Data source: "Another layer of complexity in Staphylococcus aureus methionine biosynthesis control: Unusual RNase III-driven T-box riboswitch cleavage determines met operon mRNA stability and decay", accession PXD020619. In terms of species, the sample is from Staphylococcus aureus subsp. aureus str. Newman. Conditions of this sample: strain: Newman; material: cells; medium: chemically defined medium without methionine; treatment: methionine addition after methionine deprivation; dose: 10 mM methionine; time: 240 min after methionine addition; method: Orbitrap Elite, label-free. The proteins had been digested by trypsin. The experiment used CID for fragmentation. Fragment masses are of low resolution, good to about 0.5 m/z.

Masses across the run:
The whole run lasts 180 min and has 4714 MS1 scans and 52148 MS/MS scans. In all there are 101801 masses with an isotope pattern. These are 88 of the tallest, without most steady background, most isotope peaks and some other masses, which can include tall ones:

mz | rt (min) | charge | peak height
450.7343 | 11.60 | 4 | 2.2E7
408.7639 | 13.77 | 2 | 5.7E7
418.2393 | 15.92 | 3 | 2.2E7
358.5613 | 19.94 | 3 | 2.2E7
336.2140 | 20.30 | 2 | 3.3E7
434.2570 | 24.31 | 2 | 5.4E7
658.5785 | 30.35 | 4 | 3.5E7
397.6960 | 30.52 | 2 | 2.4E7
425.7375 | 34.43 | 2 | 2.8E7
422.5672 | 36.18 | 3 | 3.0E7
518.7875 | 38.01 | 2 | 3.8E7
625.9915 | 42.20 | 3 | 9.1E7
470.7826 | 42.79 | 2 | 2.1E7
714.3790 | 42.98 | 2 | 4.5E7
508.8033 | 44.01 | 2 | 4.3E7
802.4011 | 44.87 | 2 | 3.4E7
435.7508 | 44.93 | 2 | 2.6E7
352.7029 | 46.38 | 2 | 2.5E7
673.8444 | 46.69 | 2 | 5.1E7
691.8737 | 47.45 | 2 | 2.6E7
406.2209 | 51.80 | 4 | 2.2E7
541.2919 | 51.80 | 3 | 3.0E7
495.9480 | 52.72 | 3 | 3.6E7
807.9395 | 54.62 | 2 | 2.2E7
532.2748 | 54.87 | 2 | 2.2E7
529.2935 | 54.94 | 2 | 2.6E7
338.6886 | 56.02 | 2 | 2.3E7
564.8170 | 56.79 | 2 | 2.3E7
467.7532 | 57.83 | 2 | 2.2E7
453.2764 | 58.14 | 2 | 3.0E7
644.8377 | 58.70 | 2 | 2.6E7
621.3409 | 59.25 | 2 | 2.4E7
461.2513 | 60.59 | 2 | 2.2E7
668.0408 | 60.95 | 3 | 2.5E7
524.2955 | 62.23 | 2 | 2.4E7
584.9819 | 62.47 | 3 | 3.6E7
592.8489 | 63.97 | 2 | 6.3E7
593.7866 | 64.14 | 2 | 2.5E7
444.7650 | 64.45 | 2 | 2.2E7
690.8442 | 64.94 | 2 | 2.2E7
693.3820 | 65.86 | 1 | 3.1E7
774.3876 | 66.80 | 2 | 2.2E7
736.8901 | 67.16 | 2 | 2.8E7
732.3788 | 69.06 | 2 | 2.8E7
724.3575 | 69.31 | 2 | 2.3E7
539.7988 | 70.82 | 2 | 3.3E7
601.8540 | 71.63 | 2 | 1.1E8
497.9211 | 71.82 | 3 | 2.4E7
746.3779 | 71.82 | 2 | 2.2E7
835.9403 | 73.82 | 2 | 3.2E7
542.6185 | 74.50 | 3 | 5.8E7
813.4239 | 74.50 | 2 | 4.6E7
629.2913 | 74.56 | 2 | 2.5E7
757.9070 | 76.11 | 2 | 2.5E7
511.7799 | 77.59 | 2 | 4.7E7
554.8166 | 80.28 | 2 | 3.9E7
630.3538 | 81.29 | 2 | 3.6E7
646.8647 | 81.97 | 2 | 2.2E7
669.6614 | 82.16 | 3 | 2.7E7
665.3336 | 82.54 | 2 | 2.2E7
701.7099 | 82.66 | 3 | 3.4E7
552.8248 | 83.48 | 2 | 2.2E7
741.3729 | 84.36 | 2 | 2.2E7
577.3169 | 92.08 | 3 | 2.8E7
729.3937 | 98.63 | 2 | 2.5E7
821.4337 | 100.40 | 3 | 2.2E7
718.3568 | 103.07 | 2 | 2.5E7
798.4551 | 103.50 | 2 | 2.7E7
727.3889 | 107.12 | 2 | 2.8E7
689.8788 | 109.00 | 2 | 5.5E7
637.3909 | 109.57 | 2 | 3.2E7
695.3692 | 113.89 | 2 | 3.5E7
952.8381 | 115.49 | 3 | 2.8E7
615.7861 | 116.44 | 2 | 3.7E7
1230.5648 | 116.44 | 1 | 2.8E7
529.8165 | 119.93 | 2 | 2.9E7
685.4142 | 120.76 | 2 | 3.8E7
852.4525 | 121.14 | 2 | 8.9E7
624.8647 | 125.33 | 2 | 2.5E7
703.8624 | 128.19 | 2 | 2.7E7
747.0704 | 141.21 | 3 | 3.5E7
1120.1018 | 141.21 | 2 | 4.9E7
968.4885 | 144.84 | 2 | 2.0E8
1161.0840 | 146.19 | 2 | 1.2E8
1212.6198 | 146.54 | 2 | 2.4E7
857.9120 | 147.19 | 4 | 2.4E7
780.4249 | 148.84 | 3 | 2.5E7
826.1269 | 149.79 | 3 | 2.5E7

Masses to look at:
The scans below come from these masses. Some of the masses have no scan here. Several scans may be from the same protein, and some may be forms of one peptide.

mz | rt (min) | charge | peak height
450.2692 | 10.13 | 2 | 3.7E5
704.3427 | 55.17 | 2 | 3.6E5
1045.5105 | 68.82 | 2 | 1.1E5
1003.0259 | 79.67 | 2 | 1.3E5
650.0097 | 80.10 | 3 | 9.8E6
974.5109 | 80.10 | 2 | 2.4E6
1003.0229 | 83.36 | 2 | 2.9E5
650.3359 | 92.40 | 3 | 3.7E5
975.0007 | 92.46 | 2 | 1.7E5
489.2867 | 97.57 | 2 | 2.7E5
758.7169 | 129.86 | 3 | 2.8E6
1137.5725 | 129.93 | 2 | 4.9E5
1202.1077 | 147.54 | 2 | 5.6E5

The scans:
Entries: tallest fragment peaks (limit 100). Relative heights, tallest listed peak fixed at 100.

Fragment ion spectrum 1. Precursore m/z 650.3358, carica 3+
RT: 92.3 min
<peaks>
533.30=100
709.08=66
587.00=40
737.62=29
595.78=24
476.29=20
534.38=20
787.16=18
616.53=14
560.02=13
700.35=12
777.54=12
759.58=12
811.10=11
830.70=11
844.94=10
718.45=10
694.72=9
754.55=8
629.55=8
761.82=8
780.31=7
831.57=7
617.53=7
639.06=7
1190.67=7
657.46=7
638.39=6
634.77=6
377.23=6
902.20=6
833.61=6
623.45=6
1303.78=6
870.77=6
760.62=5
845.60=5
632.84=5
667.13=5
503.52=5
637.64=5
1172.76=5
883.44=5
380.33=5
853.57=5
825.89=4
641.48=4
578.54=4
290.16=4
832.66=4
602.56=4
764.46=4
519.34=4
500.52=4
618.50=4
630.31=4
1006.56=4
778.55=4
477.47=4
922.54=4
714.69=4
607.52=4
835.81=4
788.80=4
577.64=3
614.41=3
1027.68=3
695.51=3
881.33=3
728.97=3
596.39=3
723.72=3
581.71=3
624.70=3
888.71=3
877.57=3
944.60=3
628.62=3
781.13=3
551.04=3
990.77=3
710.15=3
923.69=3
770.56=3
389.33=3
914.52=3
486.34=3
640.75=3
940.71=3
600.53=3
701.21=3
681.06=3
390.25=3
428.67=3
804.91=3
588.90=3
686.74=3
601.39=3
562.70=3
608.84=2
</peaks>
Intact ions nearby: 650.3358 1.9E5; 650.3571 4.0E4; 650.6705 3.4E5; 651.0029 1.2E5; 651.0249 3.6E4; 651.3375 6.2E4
Fragment assignments: 533.30 is y(5) | 709.08 is b(12)^2 | 587.00 is b(10)-H2O^2 | 737.62 is b(13)^2 | 595.78 is b(10)^2 | 476.29 is y(4) | 534.38 is y(5) 13C | 787.16 is b(14)^2 | 700.35 is b(12)-NH3^2 or b(12)-H2O^2 | 759.58 is y(7) | 830.70 is b(15)^2 | 1190.67 is b(10) | 657.46 is b(6) | 377.23 is y(3) | 1303.78 is b(11) | 760.62 is y(7) 13C | 290.16 is y(2) | 477.47 is y(4) 13C | 922.54 is y(8) | 1027.68 is b(9) | 914.52 is b(8)
Best hit: ALNQN[Deamidated]DKELYILGVSDR, 60%; ALNQ[Deamidated]NDKELYILGVSDR, 20%; ALN[Deamidated]QNDKELYILGVSDR, 10%
The site of the modification is ambiguous.

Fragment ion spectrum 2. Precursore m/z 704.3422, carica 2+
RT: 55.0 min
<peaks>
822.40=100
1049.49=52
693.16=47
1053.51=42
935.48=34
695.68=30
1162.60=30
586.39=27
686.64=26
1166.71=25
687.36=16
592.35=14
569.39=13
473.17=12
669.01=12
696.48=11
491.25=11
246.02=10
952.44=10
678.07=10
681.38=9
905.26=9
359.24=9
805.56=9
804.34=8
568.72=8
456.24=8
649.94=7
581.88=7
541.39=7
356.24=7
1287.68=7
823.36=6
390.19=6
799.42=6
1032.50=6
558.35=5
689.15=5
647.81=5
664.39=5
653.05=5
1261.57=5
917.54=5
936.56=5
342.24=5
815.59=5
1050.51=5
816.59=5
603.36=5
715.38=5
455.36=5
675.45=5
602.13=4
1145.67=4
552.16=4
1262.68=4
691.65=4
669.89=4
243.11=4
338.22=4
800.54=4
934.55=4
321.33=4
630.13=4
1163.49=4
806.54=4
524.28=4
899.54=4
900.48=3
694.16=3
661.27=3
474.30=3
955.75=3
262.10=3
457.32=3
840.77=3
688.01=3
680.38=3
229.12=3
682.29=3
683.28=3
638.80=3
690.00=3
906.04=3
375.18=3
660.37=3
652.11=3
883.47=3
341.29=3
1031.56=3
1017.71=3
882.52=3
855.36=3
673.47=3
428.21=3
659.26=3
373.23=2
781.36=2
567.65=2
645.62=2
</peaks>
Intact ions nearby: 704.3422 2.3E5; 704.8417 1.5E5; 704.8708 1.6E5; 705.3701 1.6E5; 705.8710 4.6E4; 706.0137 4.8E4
Fragment assignments: 822.40 is y(7) | 1049.49 is y(9) | 693.16 is y(6) | 935.48 is y(8) | 695.68 is precursor-H2O^2 | 1162.60 is y(10) | 586.39 is b(5) | 687.36 is a(6) | 592.35 is y(5) | 569.39 is b(5)-NH3 | 473.17 is b(4) | 491.25 is y(4) | 246.02 is b(2) | 359.24 is b(3) | 804.34 is y(7)-H2O | 456.24 is b(4)-NH3 | 823.36 is y(7) 13C | 390.19 is y(3) | 799.42 is b(7)-NH3 | 1032.50 is y(9)-NH3 | 558.35 is a(5) | 1261.57 is b(11) | 936.56 is y(8) 13C | 342.24 is b(3)-NH3 | 1050.51 is y(9) 13C | 715.38 is b(6) | 1262.68 is b(11) 13C | 800.54 is b(7)-NH3 13C | 1163.49 is y(10) 13C | 899.54 is b(8)-H2O | 694.16 is y(6) 13C | 262.10 is y(2) | 457.32 is b(4)-NH3 13C | 229.12 is b(2)-NH3 | 1031.56 is y(9)-H2O
Best hit: MNLNIETTTQDK, 99%

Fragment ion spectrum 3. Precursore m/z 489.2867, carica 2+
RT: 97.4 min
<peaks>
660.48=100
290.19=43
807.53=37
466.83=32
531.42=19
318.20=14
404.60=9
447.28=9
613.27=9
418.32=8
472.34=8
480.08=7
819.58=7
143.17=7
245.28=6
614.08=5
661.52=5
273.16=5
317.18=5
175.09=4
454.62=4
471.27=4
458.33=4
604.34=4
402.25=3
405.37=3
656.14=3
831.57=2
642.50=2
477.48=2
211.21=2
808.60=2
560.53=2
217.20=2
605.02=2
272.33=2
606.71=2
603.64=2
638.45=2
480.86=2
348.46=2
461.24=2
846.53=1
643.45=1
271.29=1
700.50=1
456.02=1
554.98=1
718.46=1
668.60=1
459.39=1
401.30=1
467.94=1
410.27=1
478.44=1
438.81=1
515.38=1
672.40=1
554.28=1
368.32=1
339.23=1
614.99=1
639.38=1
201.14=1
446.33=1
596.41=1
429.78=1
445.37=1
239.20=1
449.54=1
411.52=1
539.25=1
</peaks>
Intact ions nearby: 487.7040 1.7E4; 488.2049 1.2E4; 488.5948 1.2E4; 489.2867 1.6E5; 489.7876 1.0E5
Fragment assignments: 660.48 is y(6) | 290.19 is a(2) | 807.53 is y(7) | 531.42 is y(5) | 318.20 is b(2) | 404.60 is y(7)^2 | 447.28 is b(3) | 418.32 is y(4) | 143.17 is a(1) | 317.18 is y(3) | 831.57 is b(7) | 642.50 is y(6)-H2O | 808.60 is y(7) 13C
Best hit: [Carbamidomethyl]-LFEITGLK, 80%

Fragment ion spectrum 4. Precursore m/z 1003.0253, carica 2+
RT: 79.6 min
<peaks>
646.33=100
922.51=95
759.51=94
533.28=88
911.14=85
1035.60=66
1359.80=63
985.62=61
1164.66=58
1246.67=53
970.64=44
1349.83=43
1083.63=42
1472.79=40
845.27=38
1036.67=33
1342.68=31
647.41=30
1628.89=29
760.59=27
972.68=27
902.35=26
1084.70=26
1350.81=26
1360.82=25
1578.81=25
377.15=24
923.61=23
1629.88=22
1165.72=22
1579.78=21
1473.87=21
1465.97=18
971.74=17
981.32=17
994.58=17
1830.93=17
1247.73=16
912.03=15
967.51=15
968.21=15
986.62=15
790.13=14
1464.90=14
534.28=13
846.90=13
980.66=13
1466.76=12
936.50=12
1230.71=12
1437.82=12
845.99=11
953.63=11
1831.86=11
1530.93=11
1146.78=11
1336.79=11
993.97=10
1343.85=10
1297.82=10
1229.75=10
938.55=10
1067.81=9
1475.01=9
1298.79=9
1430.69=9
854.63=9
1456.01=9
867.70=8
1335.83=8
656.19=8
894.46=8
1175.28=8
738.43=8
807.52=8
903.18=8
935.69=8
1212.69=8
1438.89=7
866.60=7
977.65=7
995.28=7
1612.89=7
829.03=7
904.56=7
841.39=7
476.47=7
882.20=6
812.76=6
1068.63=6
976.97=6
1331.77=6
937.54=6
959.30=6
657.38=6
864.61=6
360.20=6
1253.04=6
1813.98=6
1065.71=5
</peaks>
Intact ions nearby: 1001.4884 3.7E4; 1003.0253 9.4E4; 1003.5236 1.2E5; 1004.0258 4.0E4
Fragment assignments: 646.33 is y(6) | 922.51 is y(8) | 759.51 is y(7) | 533.28 is y(5) | 911.14 is y(15)^2 | 1035.60 is y(9) | 1359.80 is b(11) | 1164.66 is y(10) | 1246.67 is b(10) | 970.64 is b(8) | 1349.83 is y(11) | 1083.63 is b(9) | 1472.79 is b(12) | 1036.67 is y(9) 13C | 1342.68 is b(11)-NH3 | 647.41 is y(6) 13C | 1628.89 is b(14) | 760.59 is y(7) 13C | 1084.70 is b(9) 13C | 1350.81 is y(11) 13C | 1360.82 is b(11) 13C | 1578.81 is y(13) | 377.15 is y(3) | 923.61 is y(8) 13C | 1629.88 is b(14) 13C | 1165.72 is y(10) 13C | 1579.78 is y(13) 13C | 1473.87 is b(12) 13C | 971.74 is b(8) 13C | 1830.93 is b(16) | 1247.73 is b(10) 13C | 967.51 is y(16)^2 | 790.13 is y(13)^2 | 1464.90 is y(12) | 534.28 is y(5) 13C | 1831.86 is b(16) 13C | 993.97 is precursor-H2O^2 | 1343.85 is b(11)-NH3 13C | 656.19 is b(6) | 904.56 is y(8)-H2O | 841.39 is b(7) | 476.47 is y(4) | 360.20 is y(3)-NH3 | 1813.98 is b(16)-NH3 | 1065.71 is b(9)-H2O
Best hit: ALNQNDK[Carbamidomethyl]ELYILGVSDR, 90%

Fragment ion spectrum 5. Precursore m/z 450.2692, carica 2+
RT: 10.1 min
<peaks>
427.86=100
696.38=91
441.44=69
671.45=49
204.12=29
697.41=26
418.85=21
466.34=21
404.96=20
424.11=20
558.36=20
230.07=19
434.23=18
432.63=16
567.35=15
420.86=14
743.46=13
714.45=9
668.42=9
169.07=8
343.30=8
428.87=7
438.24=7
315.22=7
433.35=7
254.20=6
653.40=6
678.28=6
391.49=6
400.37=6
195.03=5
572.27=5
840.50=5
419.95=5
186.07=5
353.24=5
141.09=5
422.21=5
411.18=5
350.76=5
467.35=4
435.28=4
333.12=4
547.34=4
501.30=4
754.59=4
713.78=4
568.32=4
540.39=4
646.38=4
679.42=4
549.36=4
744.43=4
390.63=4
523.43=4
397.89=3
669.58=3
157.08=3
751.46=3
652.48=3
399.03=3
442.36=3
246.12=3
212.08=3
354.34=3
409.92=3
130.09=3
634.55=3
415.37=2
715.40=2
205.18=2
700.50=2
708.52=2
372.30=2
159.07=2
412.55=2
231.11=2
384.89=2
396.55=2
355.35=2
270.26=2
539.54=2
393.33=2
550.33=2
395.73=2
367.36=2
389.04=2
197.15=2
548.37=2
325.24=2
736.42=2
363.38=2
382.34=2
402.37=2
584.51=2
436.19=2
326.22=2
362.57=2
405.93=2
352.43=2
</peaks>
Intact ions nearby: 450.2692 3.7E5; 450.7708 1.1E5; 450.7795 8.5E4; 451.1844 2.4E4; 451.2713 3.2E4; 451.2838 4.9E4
Fragment assignments: no assignments
Best hit: no reliable match

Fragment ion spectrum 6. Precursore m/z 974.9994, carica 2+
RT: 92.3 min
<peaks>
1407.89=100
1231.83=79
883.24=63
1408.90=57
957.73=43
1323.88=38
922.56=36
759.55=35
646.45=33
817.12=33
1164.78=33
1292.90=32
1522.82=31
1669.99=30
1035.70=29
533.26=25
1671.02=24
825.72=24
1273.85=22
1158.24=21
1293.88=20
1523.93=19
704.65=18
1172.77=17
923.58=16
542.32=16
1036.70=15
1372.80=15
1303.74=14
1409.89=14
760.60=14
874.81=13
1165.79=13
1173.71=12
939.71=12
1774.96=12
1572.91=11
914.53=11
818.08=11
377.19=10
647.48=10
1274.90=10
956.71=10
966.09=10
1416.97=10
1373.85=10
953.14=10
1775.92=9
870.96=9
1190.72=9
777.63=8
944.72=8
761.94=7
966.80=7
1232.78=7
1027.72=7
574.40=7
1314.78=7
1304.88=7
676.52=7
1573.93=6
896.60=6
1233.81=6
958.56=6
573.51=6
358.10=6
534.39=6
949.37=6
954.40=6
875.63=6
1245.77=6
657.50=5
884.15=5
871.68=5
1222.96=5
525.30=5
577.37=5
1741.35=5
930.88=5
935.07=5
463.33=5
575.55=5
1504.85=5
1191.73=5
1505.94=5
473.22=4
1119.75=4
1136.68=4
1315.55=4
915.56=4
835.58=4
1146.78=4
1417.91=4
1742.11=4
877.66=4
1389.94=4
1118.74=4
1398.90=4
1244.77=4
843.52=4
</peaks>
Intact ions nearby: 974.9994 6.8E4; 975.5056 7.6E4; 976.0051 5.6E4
Compared with scan 4, this peptide measures about 56.05 Da lighter. Recurring here: that scan's y(3), y(5), y(6), y(7), y(8), y(9) and y(10). Moved by the same mass: that scan's b(8) to 914.53, b(9) to 1027.72, b(10) to 1190.72, b(11) to 1303.74, b(12) to 1416.97.
Fragment assignments: 1407.89 is y(12) | 883.24 is y(15)^2 | 1408.90 is y(12) 13C | 922.56 is y(8) | 759.55 is y(7) | 646.45 is y(6) | 817.12 is y(14)-H2O^2 | 1164.78 is y(10) | 1292.90 is y(11) | 1522.82 is y(13) | 1035.70 is y(9) | 533.26 is y(5) | 1293.88 is y(11) 13C | 1523.93 is y(13) 13C | 704.65 is y(12)^2 | 923.58 is y(8) 13C | 542.32 is b(5) | 1036.70 is y(9) 13C | 1303.74 is b(11) | 760.60 is y(7) 13C | 1165.79 is y(10) 13C | 939.71 is y(16)^2 | 1774.96 is b(16) | 1572.91 is b(14) | 914.53 is b(8) | 377.19 is y(3) | 647.48 is y(6) 13C | 966.09 is precursor-H2O^2 | 1416.97 is b(12) | 1775.92 is b(16) 13C | 1190.72 is b(10) | 761.94 is y(13)^2 | 1027.72 is b(9) | 1304.88 is b(11) 13C | 1573.93 is b(14) 13C | 896.60 is b(8)-H2O | 534.39 is y(5) 13C | 657.50 is b(6) | 525.30 is b(5)-NH3 | 1504.85 is y(13)-H2O | 1191.73 is b(10) 13C | 915.56 is b(8) 13C | 1146.78 is y(10)-H2O | 1417.91 is b(12) 13C | 1389.94 is y(12)-H2O | 1398.90 is b(12)-H2O
Best hit: ALNQN[Deamidated]DKELYILGVSDR, 98%

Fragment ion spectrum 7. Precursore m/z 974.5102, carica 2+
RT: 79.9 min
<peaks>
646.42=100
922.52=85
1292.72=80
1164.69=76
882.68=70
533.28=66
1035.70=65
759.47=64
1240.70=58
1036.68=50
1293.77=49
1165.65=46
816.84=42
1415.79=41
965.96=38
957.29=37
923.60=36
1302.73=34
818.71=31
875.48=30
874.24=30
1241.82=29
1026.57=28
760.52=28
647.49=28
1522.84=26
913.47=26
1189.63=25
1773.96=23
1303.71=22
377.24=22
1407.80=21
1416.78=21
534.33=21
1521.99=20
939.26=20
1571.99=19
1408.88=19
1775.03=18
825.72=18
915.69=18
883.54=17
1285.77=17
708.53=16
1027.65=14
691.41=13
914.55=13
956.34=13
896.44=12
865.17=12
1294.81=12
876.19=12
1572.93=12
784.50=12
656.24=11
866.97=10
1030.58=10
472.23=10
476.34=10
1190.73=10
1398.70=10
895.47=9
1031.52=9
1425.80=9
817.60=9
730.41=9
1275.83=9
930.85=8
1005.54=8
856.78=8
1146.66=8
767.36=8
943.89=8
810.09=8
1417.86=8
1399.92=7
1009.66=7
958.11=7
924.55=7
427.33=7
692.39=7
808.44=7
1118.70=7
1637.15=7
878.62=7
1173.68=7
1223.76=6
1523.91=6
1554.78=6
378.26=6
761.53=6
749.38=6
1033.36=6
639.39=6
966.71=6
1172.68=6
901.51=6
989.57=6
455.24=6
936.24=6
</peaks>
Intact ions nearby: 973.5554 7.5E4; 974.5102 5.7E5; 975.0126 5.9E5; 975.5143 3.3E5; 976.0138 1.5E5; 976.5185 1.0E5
Relative to scan 4, this peptide measures about 57.03 Da lighter. Shared peaks include scan 4's y(3), y(4), y(5), y(6), y(7), y(8), y(9) and y(10). Shifted by that mass: that scan's b(7) to 784.50, b(8) to 913.47, b(9) to 1026.57, b(10) to 1189.63, b(11) to 1302.73.
Fragment assignments: 646.42 is y(6) | 922.52 is y(8) | 1292.72 is y(11) | 1164.69 is y(10) | 882.68 is y(15)^2 | 533.28 is y(5) | 1035.70 is y(9) | 759.47 is y(7) | 1036.68 is y(9) 13C | 1293.77 is y(11) 13C | 1165.65 is y(10) 13C | 1415.79 is b(12) | 965.96 is precursor-H2O^2 | 923.60 is y(8) 13C | 1302.73 is b(11) | 1026.57 is b(9) | 760.52 is y(7) 13C | 647.49 is y(6) 13C | 913.47 is b(8) | 1189.63 is b(10) | 1773.96 is b(16) | 1303.71 is b(11) 13C | 377.24 is y(3) | 1407.80 is y(12) | 1416.78 is b(12) 13C | 534.33 is y(5) 13C | 939.26 is y(16)^2 | 1571.99 is b(14) | 1408.88 is y(12) 13C | 1775.03 is b(16) 13C | 825.72 is y(14)^2 | 1285.77 is b(11)-NH3 | 708.53 is b(12)^2 | 1027.65 is b(9) 13C | 914.55 is b(8) 13C | 896.44 is b(8)-NH3 | 1572.93 is b(14) 13C | 784.50 is b(7) | 656.24 is b(6) | 476.34 is y(4) | 1190.73 is b(10) 13C | 1398.70 is b(12)-NH3 | 895.47 is b(8)-H2O | 1146.66 is y(10)-H2O | 767.36 is b(7)-NH3 | 1009.66 is b(9)-NH3 | 427.33 is b(4) | 1554.78 is b(14)-NH3 | 378.26 is y(3) 13C | 639.39 is b(6)-NH3 | 1172.68 is b(10)-NH3
Best hit: ALNQNDKELYILGVSDR, 99%

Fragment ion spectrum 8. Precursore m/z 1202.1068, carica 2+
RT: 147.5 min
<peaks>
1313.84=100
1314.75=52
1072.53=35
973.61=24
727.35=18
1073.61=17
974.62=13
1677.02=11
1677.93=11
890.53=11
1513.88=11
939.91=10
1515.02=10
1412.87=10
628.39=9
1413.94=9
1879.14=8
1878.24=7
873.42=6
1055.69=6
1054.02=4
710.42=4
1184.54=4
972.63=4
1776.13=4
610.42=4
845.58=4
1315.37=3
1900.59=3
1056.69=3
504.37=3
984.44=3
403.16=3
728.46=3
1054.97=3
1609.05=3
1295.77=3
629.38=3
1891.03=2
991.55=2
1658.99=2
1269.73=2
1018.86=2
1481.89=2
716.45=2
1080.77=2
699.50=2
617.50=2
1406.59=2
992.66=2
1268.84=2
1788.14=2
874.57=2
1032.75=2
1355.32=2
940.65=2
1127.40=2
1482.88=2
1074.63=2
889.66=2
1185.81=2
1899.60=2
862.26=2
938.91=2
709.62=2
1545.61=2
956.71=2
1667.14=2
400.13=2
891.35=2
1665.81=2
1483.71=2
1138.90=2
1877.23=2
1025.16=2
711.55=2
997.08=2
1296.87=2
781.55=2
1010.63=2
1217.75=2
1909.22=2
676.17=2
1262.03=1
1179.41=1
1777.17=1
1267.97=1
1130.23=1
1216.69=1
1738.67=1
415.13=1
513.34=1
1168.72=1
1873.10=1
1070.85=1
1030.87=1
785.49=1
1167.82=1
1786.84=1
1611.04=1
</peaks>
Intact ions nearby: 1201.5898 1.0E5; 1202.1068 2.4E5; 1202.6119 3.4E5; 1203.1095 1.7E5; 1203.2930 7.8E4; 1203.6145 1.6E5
Fragment assignments: 1313.84 is y(11) | 1314.75 is y(11) 13C | 1072.53 is b(10)-H2O | 973.61 is b(9)-H2O | 727.35 is b(7) | 1073.61 is b(10)-H2O 13C | 974.62 is y(8) | 1677.02 is y(14) | 1677.93 is y(14) 13C | 890.53 is b(8) | 1513.88 is y(13) | 1515.02 is y(13) 13C | 1412.87 is y(12) | 628.39 is b(6) | 1413.94 is y(12) 13C | 710.42 is b(7)-NH3 | 1776.13 is y(15) | 610.42 is b(6)-H2O | 845.58 is y(7) | 504.37 is y(4) | 728.46 is b(7) 13C | 1295.77 is y(11)-H2O | 629.38 is b(6) 13C | 1891.03 is y(16) | 991.55 is b(9) | 1658.99 is y(14)-H2O | 716.45 is y(6) | 617.50 is y(5) | 891.35 is b(8) 13C | 711.55 is b(7)-NH3 13C | 1296.87 is y(11)-H2O 13C | 1777.17 is y(15) 13C
Best hit: [Carbamidomethyl]-VGGELDVYTVPELEEVLTPMR, 65%

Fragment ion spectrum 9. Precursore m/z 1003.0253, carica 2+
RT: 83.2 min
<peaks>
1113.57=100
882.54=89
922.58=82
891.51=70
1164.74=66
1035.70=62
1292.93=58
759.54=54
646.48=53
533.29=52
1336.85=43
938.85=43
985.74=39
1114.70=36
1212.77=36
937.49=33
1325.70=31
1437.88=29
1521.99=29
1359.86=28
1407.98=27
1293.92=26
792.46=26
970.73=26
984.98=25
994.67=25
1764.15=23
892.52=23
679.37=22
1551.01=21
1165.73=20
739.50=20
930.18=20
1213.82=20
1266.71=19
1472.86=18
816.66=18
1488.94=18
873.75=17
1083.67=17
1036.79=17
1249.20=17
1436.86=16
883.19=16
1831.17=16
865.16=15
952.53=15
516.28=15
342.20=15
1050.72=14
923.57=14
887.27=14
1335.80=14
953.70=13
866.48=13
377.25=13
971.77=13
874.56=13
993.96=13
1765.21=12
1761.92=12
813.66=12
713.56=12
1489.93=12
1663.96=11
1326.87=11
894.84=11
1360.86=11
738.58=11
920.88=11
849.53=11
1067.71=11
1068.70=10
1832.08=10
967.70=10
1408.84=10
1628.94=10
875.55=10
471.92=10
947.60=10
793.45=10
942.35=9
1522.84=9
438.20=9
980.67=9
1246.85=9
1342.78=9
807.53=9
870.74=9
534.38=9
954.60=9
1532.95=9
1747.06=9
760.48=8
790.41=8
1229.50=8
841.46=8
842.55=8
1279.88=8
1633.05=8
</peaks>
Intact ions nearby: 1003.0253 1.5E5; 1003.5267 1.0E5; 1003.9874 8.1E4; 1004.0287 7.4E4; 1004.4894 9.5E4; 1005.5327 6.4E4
Same precursor as scan 4, but 4 min later. A modification may sit on another residue here, which would move the fragments between the two sites. Shared peaks include that scan's b(16), y(3), y(5), y(6), y(7), y(8), y(9) and y(10).
Fragment assignments: 882.54 is y(15)^2 | 922.58 is y(8) | 1164.74 is y(10) | 1035.70 is y(9) | 1292.93 is y(11) | 759.54 is y(7) | 646.48 is y(6) | 533.29 is y(5) | 1521.99 is y(13) | 1359.86 is b(11) | 1407.98 is y(12) | 1293.92 is y(11) 13C | 970.73 is b(8) | 1764.15 is y(15) | 1165.73 is y(10) 13C | 1472.86 is b(12) | 1083.67 is b(9) | 1036.79 is y(9) 13C | 1831.17 is b(16) | 952.53 is b(8)-H2O | 516.28 is y(5)-NH3 | 923.57 is y(8) 13C | 377.25 is y(3) | 971.77 is b(8) 13C | 1765.21 is y(15) 13C | 813.66 is a(7) | 713.56 is b(6) | 1360.86 is b(11) 13C | 1832.08 is b(16) 13C | 1408.84 is y(12) 13C | 1628.94 is b(14) | 1522.84 is y(13) 13C | 1246.85 is b(10) | 1342.78 is b(11)-NH3 | 534.38 is y(5) 13C | 760.48 is y(7) 13C | 841.46 is b(7) | 1633.05 is y(14)-NH3
Best hit: [Carbamidomethyl]-ALNQNDKELYILGVSDR, 55%

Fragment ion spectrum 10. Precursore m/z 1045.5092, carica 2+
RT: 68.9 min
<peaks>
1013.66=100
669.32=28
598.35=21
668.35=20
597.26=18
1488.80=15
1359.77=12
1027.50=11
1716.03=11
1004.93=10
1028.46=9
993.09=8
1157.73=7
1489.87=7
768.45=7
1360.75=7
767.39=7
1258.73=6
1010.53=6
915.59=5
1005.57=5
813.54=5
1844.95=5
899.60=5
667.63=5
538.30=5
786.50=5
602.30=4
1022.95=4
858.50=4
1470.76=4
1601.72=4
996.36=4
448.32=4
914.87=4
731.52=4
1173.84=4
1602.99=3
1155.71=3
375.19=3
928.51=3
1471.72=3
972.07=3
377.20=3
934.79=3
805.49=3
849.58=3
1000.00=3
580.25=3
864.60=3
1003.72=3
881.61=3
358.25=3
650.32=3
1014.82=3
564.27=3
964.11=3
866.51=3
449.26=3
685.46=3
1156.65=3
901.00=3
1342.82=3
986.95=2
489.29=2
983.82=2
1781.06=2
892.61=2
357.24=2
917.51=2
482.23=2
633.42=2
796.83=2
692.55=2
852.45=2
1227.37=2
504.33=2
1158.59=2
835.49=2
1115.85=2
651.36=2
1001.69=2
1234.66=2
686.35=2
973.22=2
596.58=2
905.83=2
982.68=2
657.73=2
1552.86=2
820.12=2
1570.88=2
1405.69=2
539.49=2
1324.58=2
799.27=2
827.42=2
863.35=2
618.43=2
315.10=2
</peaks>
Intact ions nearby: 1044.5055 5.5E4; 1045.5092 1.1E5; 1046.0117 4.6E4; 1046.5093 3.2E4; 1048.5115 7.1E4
Fragment assignments: 668.35 is y(5)-NH3 | 1488.80 is y(12) | 1359.77 is y(11) | 1716.03 is y(14) | 1157.73 is y(9) | 1489.87 is y(12) 13C | 1360.75 is y(11) 13C | 1258.73 is y(10) | 813.54 is y(6) | 1844.95 is b(15) | 538.30 is y(4) | 602.30 is b(5) | 1470.76 is y(12)-H2O | 731.52 is b(6) | 928.51 is y(7) | 972.07 is y(16)^2 | 685.46 is y(5) | 1342.82 is y(11)-NH3 | 489.29 is b(4) | 1158.59 is y(9) 13C | 1552.86 is b(13) | 1405.69 is b(12) | 539.49 is y(4) 13C
Best hit: M[Oxidation]NLNIETTTQDKFYEVK, 99%

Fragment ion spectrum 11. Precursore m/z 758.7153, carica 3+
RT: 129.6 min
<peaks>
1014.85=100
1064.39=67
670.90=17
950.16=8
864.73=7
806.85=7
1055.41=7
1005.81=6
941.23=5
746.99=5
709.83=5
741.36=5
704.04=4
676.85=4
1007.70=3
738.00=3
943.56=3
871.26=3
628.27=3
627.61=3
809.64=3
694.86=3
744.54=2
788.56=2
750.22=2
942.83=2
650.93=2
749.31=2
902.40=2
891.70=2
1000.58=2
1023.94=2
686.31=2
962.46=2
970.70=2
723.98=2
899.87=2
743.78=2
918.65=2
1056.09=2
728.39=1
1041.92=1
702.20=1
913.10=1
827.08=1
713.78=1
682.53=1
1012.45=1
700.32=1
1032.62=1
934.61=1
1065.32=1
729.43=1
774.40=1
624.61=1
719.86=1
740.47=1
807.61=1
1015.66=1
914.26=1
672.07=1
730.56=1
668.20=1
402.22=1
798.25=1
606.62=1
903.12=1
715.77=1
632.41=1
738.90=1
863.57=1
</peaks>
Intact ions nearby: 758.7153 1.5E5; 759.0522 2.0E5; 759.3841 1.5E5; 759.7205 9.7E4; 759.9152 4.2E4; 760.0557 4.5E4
Fragment assignments: 1014.85 is b(18)^2 | 1064.39 is b(19)^2 | 670.90 is b(18)-H2O^3 | 950.16 is b(17)^2 | 1007.70 is y(18)^2
Best hit: LFEITGLKDLMHVNEGTEVE, 98%

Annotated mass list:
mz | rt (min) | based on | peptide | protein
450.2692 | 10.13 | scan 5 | unknown | -
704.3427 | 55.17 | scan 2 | MNLNIETTTQDK | rsbV
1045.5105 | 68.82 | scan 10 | M[Oxidation]NLNIETTTQDKFYEVK | rsbV
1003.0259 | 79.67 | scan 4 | ALNQNDK[Carbamidomethyl]ELYILGVSDR | rsbV
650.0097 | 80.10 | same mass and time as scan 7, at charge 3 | ALNQNDKELYILGVSDR | rsbV
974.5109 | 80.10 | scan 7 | ALNQNDKELYILGVSDR | rsbV
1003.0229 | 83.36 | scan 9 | [Carbamidomethyl]-ALNQNDKELYILGVSDR (uncertain) | rsbV, if the peptide is right
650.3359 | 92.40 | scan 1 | ALNQN[Deamidated]DKELYILGVSDR (site uncertain) | rsbV
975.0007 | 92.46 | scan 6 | ALNQN[Deamidated]DKELYILGVSDR | rsbV
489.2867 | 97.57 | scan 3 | [Carbamidomethyl]-LFEITGLK (uncertain) | rsbV, if the peptide is right
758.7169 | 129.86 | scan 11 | LFEITGLKDLMHVNEGTEVE | rsbV
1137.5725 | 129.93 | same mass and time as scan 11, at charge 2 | LFEITGLKDLMHVNEGTEVE | rsbV
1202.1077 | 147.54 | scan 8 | [Carbamidomethyl]-VGGELDVYTVPELEEVLTPMR (uncertain) | rsbV, if the peptide is right

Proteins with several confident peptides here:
- Scans 1, 2, 4, 6, 7, 10 and 11: 4 peptides of Anti-sigma-B factor antagonist (rsbV, P66837). These scans cover residues 1-17, 69-85 and 89-108 of its 108 residues. Scans 3, 8 and 9 may belong here too.